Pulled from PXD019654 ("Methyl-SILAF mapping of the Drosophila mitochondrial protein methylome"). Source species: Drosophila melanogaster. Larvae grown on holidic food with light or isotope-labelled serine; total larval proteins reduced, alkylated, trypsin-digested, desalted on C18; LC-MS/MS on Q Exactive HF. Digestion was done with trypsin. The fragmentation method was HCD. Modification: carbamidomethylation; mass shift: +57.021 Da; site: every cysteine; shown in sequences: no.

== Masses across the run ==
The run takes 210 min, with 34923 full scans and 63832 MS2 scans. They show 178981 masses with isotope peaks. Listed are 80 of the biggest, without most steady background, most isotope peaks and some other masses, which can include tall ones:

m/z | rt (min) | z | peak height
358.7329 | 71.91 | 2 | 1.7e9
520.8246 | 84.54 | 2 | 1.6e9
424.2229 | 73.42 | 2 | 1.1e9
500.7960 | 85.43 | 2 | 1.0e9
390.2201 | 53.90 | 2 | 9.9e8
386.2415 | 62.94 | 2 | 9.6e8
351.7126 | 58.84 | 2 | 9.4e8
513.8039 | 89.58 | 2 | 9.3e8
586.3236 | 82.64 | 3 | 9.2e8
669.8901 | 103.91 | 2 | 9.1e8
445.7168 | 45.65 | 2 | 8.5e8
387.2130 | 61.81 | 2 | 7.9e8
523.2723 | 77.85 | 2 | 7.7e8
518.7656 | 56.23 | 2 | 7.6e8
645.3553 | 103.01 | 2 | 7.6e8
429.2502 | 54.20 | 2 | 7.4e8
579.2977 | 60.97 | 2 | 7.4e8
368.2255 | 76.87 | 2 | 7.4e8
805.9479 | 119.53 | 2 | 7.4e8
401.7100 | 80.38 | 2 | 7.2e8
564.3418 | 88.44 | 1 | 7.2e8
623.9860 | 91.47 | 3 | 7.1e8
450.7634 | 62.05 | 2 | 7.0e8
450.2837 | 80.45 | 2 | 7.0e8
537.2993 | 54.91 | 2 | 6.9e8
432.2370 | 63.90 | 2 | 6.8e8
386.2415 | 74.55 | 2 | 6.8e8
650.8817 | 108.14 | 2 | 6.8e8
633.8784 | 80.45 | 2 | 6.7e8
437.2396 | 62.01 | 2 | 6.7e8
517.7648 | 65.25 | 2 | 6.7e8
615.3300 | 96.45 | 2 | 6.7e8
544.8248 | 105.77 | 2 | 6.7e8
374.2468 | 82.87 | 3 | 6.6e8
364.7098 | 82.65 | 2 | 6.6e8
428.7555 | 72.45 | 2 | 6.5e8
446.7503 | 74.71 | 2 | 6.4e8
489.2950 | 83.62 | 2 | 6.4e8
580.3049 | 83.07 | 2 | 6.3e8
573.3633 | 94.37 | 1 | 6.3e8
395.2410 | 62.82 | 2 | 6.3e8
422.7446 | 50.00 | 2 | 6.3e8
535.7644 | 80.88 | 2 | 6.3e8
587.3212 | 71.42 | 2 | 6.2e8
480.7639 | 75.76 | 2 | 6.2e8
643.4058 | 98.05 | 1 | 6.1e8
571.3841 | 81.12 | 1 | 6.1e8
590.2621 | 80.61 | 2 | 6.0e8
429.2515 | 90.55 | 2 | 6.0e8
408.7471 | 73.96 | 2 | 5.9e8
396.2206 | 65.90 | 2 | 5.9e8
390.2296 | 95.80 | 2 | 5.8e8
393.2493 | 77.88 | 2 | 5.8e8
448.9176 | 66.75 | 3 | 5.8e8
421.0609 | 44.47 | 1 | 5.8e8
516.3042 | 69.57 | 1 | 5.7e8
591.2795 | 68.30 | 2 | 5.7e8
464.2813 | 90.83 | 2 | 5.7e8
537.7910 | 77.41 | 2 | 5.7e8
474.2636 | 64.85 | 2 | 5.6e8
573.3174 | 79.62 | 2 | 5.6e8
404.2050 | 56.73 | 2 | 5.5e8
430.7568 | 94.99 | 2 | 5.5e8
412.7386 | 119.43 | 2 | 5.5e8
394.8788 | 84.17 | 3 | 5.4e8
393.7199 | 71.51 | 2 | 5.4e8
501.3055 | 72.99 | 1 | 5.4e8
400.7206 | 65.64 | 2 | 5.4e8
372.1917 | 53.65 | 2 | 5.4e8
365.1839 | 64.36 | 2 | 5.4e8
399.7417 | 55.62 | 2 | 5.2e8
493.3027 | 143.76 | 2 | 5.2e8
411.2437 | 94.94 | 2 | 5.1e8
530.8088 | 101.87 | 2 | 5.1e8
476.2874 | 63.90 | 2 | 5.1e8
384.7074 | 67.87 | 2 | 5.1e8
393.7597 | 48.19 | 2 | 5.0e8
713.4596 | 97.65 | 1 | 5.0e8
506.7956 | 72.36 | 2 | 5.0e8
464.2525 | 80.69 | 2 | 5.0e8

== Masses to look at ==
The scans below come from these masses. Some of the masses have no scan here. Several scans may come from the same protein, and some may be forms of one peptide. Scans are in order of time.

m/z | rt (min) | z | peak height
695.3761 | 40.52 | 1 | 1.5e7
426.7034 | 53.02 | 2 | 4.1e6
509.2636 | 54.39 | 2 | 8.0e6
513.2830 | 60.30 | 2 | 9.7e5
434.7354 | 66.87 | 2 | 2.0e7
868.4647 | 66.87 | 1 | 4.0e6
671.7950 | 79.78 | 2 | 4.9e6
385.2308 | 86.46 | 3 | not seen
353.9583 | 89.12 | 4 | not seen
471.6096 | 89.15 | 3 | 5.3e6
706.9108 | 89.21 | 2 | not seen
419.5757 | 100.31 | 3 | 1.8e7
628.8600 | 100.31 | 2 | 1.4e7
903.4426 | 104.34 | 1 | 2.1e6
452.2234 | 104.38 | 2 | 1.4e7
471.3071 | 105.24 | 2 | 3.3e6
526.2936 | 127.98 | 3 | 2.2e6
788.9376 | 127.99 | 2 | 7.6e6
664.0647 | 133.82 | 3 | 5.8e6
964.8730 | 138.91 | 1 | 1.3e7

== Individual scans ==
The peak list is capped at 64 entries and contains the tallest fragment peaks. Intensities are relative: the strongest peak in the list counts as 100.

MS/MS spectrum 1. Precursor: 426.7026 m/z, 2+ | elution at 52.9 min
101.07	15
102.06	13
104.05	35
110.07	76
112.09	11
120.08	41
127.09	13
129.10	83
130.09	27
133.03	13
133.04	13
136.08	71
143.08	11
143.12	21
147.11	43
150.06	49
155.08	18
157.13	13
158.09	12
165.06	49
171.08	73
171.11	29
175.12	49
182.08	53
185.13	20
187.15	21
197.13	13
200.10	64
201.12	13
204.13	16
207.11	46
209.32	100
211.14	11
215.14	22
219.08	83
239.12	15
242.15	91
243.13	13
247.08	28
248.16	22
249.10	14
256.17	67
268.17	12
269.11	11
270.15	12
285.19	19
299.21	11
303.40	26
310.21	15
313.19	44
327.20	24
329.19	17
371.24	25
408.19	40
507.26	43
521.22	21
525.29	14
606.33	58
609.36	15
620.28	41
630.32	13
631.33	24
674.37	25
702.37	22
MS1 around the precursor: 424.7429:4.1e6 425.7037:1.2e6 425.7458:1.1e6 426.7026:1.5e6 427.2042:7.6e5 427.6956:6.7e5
Possible identities:
  DMVVCTK, probability 0.99
Marked peaks:
104.05,Imm-M
129.10,y1-H2O
130.09,y1-NH3
133.04,Imm-C(cam)
147.11,y1
219.08,a2
247.08,b2
248.16,y2
408.19,y3
507.26,y4
606.33,y5

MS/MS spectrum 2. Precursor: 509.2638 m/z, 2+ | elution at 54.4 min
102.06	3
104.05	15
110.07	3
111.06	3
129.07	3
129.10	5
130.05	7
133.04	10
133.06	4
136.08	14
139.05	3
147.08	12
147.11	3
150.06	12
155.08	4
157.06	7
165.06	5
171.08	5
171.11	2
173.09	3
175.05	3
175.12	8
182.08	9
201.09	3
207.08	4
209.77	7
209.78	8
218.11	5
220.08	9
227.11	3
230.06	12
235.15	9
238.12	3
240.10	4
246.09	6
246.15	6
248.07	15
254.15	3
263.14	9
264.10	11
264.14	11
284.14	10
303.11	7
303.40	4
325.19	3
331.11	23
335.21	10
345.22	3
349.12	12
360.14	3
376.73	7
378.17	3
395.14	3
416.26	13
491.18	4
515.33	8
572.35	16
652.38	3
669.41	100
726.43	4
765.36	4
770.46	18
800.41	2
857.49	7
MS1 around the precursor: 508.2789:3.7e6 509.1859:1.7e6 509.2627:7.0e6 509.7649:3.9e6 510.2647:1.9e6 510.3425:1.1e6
Possible identities:
  CSTPGVAVAR, probability 0.99
Marked peaks:
133.04,a1
155.08,internal PG
171.11,internal VA
175.12,y1
220.08,a2
230.06,b2-H2O
248.07,b2
254.15,internal PGV
325.19,internal PGVA
331.11,b3-H2O
335.21,y7^2+
345.22,y3
349.12,b3
376.73,y8-H2O^2+
416.26,y4
515.33,y5
572.35,y6
652.38,y7-NH3
669.41,y7
770.46,y8
857.49,y9

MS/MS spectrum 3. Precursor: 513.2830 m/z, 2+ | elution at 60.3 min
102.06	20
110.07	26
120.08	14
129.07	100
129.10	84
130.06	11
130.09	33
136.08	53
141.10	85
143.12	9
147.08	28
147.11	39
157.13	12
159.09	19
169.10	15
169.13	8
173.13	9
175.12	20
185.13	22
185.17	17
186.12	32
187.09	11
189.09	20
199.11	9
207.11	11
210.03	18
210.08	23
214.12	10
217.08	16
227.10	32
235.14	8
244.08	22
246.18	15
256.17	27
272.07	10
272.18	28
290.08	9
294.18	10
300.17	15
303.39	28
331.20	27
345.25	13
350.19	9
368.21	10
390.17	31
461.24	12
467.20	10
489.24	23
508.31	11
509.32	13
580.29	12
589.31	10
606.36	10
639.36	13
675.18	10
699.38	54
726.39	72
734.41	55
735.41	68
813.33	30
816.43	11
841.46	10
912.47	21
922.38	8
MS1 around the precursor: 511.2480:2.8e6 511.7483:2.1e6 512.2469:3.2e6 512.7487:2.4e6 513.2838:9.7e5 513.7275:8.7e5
Possible identities:
  IWSAGHNLK, probability 0.98
Marked peaks:
110.07,Imm-H
129.10,y1-H2O
130.09,y1-NH3
147.11,y1
159.09,Imm-W
272.18,a2
300.17,b2
639.36,y6
726.39,y7
912.47,y8

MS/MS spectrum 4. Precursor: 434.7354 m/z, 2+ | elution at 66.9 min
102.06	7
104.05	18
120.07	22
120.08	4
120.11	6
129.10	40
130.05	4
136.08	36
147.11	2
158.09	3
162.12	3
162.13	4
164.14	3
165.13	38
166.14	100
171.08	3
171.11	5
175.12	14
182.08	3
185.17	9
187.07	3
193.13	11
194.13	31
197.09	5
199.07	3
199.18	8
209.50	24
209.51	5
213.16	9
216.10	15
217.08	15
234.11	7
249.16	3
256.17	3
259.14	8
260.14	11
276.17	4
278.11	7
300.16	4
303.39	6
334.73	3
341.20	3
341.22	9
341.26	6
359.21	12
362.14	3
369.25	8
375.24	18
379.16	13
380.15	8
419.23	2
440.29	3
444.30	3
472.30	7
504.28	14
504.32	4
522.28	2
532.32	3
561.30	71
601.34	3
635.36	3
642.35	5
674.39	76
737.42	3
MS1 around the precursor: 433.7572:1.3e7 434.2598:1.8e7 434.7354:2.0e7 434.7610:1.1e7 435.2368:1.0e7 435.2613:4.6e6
Possible identities:
  MKVIYNT, probability 0.99
Marked peaks:
102.06,y1-H2O
104.05,Imm-M
120.07,y1
136.08,Imm-Y
216.10,y2-H2O
217.08,y2-NH3
234.11,y2
260.14,b2
341.20,b3-H2O
341.26,internal KVI
359.21,b3
379.16,y3-H2O
380.15,y3-NH3
444.30,a4
472.30,b4
504.32,internal KVIY
635.36,b5
737.42,y6

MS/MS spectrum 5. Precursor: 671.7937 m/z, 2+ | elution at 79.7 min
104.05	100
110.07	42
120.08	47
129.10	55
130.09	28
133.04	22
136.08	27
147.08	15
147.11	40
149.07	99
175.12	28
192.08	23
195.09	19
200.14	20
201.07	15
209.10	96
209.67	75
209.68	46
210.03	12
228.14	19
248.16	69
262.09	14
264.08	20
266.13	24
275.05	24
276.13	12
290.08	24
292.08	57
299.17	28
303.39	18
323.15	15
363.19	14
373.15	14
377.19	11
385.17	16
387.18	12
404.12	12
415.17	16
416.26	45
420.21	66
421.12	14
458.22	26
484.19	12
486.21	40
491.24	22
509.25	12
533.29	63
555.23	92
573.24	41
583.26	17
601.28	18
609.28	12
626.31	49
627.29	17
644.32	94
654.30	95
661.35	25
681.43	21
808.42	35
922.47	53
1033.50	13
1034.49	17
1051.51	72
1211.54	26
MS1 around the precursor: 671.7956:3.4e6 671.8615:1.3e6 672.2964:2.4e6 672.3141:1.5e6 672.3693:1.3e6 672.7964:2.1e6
Possible identities:
  MCENFQLGDTK, probability 0.99
Marked peaks:
104.05,Imm-M
120.08,Imm-F
129.10,y1-H2O
130.09,y1-NH3
133.04,Imm-C(cam)
147.11,y1
248.16,y2
264.08,a2
292.08,b2
299.17,internal QLG
363.19,y3
404.12,internal CEN
420.21,y4
421.12,b3
533.29,y5
661.35,y6
808.42,y7
922.47,y8
1033.50,y9-H2O
1034.49,y9-NH3
1051.51,y9
1211.54,y10

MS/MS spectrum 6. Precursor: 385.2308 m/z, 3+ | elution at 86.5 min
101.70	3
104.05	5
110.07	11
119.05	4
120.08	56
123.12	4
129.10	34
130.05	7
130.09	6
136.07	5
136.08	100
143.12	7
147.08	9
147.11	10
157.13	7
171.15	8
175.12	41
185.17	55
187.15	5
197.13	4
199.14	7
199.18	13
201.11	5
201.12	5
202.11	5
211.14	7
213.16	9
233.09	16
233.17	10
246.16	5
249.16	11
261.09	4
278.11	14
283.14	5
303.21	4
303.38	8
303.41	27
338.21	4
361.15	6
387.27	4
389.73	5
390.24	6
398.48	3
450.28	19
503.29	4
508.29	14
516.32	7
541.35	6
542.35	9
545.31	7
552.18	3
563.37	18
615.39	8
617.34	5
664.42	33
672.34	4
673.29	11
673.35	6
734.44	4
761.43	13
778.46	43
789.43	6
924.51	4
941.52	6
Possible identities:
  VIYNTLFKR, probability 0.99
Marked peaks:
120.08,Imm-F
136.08,Imm-Y
175.12,y1
185.17,a2
213.16,b2
278.11,internal YN
303.21,y2
389.73,y6^2+
450.28,y3
563.37,y4
664.42,y5
761.43,y6-NH3
778.46,y6
941.52,y7

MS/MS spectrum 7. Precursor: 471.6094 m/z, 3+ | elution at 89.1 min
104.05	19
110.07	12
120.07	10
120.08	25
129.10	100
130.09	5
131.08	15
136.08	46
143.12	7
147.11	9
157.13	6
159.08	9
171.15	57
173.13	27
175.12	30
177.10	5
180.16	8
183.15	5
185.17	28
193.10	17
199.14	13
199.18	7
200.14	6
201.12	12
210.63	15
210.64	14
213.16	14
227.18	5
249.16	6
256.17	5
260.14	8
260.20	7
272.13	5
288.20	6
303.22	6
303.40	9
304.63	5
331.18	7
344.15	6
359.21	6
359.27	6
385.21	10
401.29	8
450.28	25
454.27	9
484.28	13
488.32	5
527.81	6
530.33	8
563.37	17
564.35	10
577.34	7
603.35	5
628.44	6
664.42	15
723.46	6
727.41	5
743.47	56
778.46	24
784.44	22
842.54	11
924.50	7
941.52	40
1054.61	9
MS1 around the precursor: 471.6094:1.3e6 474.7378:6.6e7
Against scan 6, the neutral mass is about 259.14 Da heavier. Recurring here: that scan's y1, y2, y3, y4, y5, y6 and y7.
Possible identities:
  MKVIYNTLFKR, probability 0.99
Marked peaks:
104.05,Imm-M
120.08,Imm-F
136.08,Imm-Y
175.12,y1
260.14,b2
303.22,y2
359.21,b3
450.28,y3
527.81,y8^2+
563.37,y4
577.34,y9^2+
664.42,y5
778.46,y6
924.50,y7-NH3
941.52,y7
1054.61,y8

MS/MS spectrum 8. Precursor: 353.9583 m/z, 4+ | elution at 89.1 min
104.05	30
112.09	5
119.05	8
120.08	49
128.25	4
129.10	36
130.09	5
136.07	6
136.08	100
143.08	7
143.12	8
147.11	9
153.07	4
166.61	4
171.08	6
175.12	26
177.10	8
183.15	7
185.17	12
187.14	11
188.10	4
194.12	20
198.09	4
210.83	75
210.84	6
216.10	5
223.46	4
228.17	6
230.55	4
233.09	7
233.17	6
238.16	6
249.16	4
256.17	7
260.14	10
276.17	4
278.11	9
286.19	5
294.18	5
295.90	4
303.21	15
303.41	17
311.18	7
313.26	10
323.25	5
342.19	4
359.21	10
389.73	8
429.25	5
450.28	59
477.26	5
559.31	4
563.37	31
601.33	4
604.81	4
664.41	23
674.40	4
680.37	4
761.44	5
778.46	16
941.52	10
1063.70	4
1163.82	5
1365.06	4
Same neutral mass as scan 7, at another charge and at about the same time. Shared peaks include that scan's b3, y1, y2, y3, y4, y5, y6 and y7.
Possible identities:
  MKVIYNTLFKR, probability 0.99
Marked peaks:
104.05,Imm-M
112.09,Imm-R-NH3
120.08,Imm-F
136.08,Imm-Y
175.12,y1
188.10,internal NT-CO
198.09,internal NT-H2O
216.10,internal NT
228.17,internal KV
260.14,b2
276.17,internal FK
278.11,internal YN
286.19,y2-NH3
303.21,y2
342.19,b3-NH3
359.21,b3
389.73,y6^2+
450.28,y3
563.37,y4
664.41,y5
761.44,y6-NH3
778.46,y6
941.52,y7

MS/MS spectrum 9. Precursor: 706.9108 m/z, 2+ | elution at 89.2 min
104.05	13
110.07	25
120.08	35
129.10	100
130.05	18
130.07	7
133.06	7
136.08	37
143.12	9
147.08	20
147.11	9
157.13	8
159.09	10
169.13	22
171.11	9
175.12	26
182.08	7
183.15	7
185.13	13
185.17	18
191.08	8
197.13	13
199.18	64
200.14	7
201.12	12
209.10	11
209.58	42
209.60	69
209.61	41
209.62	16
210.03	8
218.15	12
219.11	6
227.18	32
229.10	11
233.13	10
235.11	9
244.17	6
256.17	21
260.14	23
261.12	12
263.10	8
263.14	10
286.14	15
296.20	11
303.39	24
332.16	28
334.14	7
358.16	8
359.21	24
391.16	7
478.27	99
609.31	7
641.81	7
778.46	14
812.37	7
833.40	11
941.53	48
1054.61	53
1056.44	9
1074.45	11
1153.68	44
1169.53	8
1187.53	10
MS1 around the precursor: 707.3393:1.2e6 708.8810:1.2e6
The same neutral mass as scan 7, at another charge and at about the same time. The peaks in common include that scan's b2, b3, y1, y6, y7 and y8.
Possible identities:
  MKVIYNTLFKR, probability 0.99
Marked peaks:
104.05,Imm-M
120.08,Imm-F
136.08,Imm-Y
175.12,y1
260.14,b2
359.21,b3
778.46,y6
941.53,y7
1054.61,y8
1153.68,y9

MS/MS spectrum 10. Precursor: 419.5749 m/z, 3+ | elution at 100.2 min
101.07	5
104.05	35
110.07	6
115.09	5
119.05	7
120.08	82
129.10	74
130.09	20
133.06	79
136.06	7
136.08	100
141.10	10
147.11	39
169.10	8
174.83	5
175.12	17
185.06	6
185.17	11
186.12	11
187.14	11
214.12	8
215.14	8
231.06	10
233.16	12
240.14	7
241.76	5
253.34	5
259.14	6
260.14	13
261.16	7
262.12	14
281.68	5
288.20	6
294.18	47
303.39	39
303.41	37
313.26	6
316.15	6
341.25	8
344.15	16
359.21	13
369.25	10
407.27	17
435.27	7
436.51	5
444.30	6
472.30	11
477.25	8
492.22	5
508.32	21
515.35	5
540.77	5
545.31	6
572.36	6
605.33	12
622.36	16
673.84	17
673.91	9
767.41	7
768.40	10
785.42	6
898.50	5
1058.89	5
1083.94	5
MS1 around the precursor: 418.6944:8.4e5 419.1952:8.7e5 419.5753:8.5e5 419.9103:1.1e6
Compared with scan 8, the neutral mass is about 156.10 Da lighter. Recurring here: scan 8's b2 and b3. Moved by the same mass: that scan's y2 to 147.11 (y1 here), y3 to 294.18 (y2 here), y4 to 407.27 (y3 here), y5 to 508.32 (y4 here), y6 to 622.36 (y5 here).
Possible identities:
  MKVIYNTLFK, probability 0.99
Marked peaks:
104.05,Imm-M
120.08,Imm-F
129.10,y1-H2O
130.09,y1-NH3
136.08,Imm-Y
147.11,y1
187.14,internal TL-CO
215.14,internal TL
233.16,internal LF-CO
260.14,b2
261.16,internal LF
294.18,y2
341.25,internal KVI
359.21,b3
407.27,y3
444.30,a4
472.30,b4
508.32,y4
605.33,y5-NH3
622.36,y5
767.41,y6-H2O
768.40,y6-NH3
785.42,y6
898.50,y7

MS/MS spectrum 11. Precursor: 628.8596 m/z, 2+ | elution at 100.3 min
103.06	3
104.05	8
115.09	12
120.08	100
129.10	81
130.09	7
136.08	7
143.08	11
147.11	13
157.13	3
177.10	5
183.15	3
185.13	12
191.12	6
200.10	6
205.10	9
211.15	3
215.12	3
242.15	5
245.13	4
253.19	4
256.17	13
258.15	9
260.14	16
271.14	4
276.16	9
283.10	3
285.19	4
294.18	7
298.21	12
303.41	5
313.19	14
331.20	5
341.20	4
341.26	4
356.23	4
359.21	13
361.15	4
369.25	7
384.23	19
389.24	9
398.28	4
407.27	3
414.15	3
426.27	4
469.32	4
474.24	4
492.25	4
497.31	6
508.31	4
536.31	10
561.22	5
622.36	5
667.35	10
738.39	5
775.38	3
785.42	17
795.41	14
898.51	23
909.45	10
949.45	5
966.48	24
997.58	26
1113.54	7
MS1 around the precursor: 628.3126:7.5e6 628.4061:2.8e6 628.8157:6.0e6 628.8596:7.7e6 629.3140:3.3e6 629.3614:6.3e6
Same neutral mass as scan 10, at another charge and at about the same time. The peaks in common include that scan's b3, y1, y2, y3, y4, y5, y6 and y7.
Possible identities:
  MKVIYNTLFK, probability 0.99
Marked peaks:
104.05,Imm-M
120.08,Imm-F
129.10,y1-H2O
130.09,y1-NH3
136.08,Imm-Y
147.11,y1
260.14,b2
294.18,y2
341.20,b3-H2O
341.26,internal KVI
359.21,b3
407.27,y3
492.25,internal IYNT
508.31,y4
622.36,y5
785.42,y6
898.51,y7
997.58,y8
Probably co-isolated: AAFGNGAMFIEK, 2+, precursor 628.31. Ions: b2 143.08, y2 276.16, y3 389.24, y4 536.31, y5 667.35, y6 738.39, y7 795.41, y8 909.45, y9 966.48, y10 1113.54

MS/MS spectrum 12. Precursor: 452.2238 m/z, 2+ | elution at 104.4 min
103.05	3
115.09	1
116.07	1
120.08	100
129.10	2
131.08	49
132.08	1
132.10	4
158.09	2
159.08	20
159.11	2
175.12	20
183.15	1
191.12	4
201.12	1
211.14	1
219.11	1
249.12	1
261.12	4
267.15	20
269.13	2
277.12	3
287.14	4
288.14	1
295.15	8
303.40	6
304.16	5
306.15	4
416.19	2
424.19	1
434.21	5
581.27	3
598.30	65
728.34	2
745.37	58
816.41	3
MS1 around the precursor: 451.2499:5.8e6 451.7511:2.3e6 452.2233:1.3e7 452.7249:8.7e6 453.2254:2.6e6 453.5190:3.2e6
Possible identities:
  SAFFFER, probability 0.99
Marked peaks:
120.08,Imm-F
131.08,a2
158.09,y1-NH3
159.08,b2
175.12,y1
191.12,internal AF-CO
219.11,internal AF
249.12,internal FE-CO
267.15,internal FF-CO
277.12,internal FE
287.14,y2-NH3
288.14,b3-H2O
295.15,internal FF
304.16,y2
306.15,b3
424.19,internal FFE
434.21,y3-NH3
581.27,y4-NH3
598.30,y4
728.34,y5-NH3
745.37,y5
816.41,y6

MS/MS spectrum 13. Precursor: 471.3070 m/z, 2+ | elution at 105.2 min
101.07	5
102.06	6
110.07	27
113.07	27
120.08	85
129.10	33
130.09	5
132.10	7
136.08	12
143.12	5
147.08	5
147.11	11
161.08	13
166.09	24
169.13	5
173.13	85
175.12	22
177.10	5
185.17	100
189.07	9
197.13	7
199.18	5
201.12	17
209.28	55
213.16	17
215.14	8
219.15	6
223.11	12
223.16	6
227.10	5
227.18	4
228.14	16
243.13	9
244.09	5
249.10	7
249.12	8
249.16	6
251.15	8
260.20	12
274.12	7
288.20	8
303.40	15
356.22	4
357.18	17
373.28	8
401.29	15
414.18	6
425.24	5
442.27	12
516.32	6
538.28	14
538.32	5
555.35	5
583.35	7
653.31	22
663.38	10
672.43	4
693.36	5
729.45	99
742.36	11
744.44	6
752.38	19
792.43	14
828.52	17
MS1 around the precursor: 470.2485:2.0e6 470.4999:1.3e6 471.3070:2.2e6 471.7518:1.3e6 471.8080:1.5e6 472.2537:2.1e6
Possible identities:
  LVVGEAILK, probability 0.80
Marked peaks:
102.06,Imm-E
129.10,y1-H2O
130.09,y1-NH3
147.11,y1
185.17,a2
213.16,b2
260.20,y2
357.18,internal VGEA
373.28,y3
555.35,y5-H2O
729.45,y7
828.52,y8

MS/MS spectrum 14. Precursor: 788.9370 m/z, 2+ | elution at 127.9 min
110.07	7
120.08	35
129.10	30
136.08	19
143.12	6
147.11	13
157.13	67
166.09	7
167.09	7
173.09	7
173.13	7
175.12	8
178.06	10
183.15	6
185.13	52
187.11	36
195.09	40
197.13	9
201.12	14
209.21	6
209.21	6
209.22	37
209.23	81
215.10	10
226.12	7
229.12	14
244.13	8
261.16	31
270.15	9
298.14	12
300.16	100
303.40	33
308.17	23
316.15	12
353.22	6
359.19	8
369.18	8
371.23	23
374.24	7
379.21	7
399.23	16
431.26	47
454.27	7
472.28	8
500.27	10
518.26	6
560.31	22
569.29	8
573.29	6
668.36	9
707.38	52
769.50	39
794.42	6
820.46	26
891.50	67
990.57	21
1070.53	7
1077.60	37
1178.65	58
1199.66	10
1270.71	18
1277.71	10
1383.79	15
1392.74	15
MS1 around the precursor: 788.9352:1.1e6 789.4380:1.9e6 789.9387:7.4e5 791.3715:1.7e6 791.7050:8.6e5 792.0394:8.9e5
Possible identities:
  ALDVTSVAIFEGINK, probability 0.99
Marked peaks:
120.08,Imm-F
129.10,y1-H2O
147.11,y1
157.13,a2
173.13,internal VT-CO
185.13,b2
187.11,internal SV
201.12,internal VT
215.10,internal DV
229.12,internal LD
244.13,y2-NH3
261.16,y2
298.14,internal DVT-H2O
300.16,b3
316.15,internal DVT
359.19,internal TSVA
371.23,a4
374.24,y3
399.23,b4
431.26,y4
472.28,a5
500.27,b5
560.31,y5
569.29,b6-H2O
668.36,b7-H2O
707.38,y6
820.46,y7
891.50,y8
990.57,y9
1077.60,y10
1178.65,y11
1277.71,y12
1392.74,y13

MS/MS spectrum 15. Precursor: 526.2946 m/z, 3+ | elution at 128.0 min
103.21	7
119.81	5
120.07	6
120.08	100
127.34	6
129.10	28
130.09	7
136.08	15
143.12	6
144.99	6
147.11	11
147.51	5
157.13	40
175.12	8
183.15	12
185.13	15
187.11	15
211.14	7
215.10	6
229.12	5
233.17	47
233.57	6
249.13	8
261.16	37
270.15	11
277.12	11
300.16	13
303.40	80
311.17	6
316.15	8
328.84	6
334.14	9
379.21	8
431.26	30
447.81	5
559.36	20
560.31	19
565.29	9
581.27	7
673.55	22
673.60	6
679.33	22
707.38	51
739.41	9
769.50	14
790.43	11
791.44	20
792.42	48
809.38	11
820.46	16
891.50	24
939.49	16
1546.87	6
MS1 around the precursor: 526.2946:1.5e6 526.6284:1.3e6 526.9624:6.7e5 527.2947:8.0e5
The same neutral mass as scan 14, at another charge and at about the same time. Shared peaks include that scan's b3, y1, y2, y4, y5, y6, y7 and y8.
Possible identities:
  ALDVTSVAIFEGINK, probability 0.99
Marked peaks:
120.08,Imm-F
129.10,y1-H2O
130.09,y1-NH3
147.11,y1
157.13,a2
185.13,b2
187.11,internal SV
215.10,internal DV
229.12,internal LD
249.13,internal FE-CO
261.16,y2
277.12,internal FE
300.16,b3
316.15,internal DVT
334.14,internal FEG
431.26,y4
560.31,y5
707.38,y6
739.41,b8-H2O
820.46,y7
891.50,y8
Probably co-isolated: GHLASDLDPLGILTR, 3+, precursor 526.63. Ions: y1 175.12, b4 379.21, y5 559.36, b6 581.27, y7 769.50, b8 809.38

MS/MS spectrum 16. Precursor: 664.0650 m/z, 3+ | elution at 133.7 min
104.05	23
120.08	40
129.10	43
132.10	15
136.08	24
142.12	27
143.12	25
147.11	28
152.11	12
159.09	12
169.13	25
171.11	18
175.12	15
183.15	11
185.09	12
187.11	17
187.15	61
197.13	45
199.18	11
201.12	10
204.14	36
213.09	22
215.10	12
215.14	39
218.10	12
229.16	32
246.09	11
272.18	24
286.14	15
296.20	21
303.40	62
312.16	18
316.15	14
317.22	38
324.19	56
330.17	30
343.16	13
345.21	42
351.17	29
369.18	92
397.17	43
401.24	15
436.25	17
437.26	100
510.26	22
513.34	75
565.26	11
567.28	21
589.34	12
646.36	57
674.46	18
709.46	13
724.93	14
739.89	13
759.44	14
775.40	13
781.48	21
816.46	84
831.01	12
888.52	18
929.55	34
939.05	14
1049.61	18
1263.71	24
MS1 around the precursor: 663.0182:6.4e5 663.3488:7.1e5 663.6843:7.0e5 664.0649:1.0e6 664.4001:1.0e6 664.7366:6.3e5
Possible identities:
  LTDVINDIQRLPVPVLGK, probability 0.99
Marked peaks:
129.10,y1-H2O
147.11,y1
187.11,y2-NH3
187.15,a2
197.13,b2-H2O
204.14,y2
215.14,b2
296.20,internal VPV
312.16,b3-H2O
316.15,internal TDV
317.22,y3
330.17,b3
343.16,internal IND
513.34,y5
709.46,y7
724.93,y13^2+
781.48,y14^2+
831.01,y15^2+
888.52,y16^2+
939.05,y17^2+
1263.71,b11-H2O

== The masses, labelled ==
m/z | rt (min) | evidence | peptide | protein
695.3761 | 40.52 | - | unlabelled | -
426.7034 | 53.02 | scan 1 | DMVVCTK | Enoyl-CoA hydratase domain-containing protein 3, mitochondrial (Q7K1C3)
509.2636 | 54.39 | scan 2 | CSTPGVAVAR | Enoyl-CoA hydratase domain-containing protein 3, mitochondrial (Q7K1C3)
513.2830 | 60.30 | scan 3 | IWSAGHNLK | Enoyl-CoA hydratase domain-containing protein 3, mitochondrial (Q7K1C3)
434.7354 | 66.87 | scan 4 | MKVIYNT | ox
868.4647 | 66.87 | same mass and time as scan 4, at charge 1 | MKVIYNT | ox
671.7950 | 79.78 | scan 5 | MCENFQLGDTK | Enoyl-CoA hydratase domain-containing protein 3, mitochondrial (Q7K1C3)
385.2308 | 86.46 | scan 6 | VIYNTLFKR | ox
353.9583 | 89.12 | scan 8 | MKVIYNTLFKR | ox
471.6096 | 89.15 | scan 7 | MKVIYNTLFKR | ox
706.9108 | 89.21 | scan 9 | MKVIYNTLFKR | ox
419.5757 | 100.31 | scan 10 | MKVIYNTLFK | ox
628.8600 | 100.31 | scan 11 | MKVIYNTLFK | ox
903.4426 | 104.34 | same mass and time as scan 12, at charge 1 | SAFFFER | ox
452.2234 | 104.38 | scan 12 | SAFFFER | ox
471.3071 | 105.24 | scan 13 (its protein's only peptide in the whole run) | LVVGEAILK (uncertain) | Tango6, if the peptide is right (rests on one peptide)
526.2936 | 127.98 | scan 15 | ALDVTSVAIFEGINK | ox
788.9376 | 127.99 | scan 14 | ALDVTSVAIFEGINK | ox
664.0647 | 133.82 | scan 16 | LTDVINDIQRLPVPVLGK | Enoyl-CoA hydratase domain-containing protein 3, mitochondrial (Q7K1C3)
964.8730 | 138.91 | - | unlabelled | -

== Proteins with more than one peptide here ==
- Scans 1, 2, 3, 5 and 16: 5 peptides of Enoyl-CoA hydratase domain-containing protein 3, mitochondrial (Dmel\CG6984, Q7K1C3). These scans cover residues 88-96, 112-129, 146-152, 167-176 and 258-268 of its 285 residues.
- Scans 4, 6, 7, 8, 9, 10, 11, 12, 14 and 15: 6 peptides of Cytochrome b-c1 complex subunit 9 (ox, Q9XY35). These scans cover residues 1-11 and 22-43 of its 55 residues.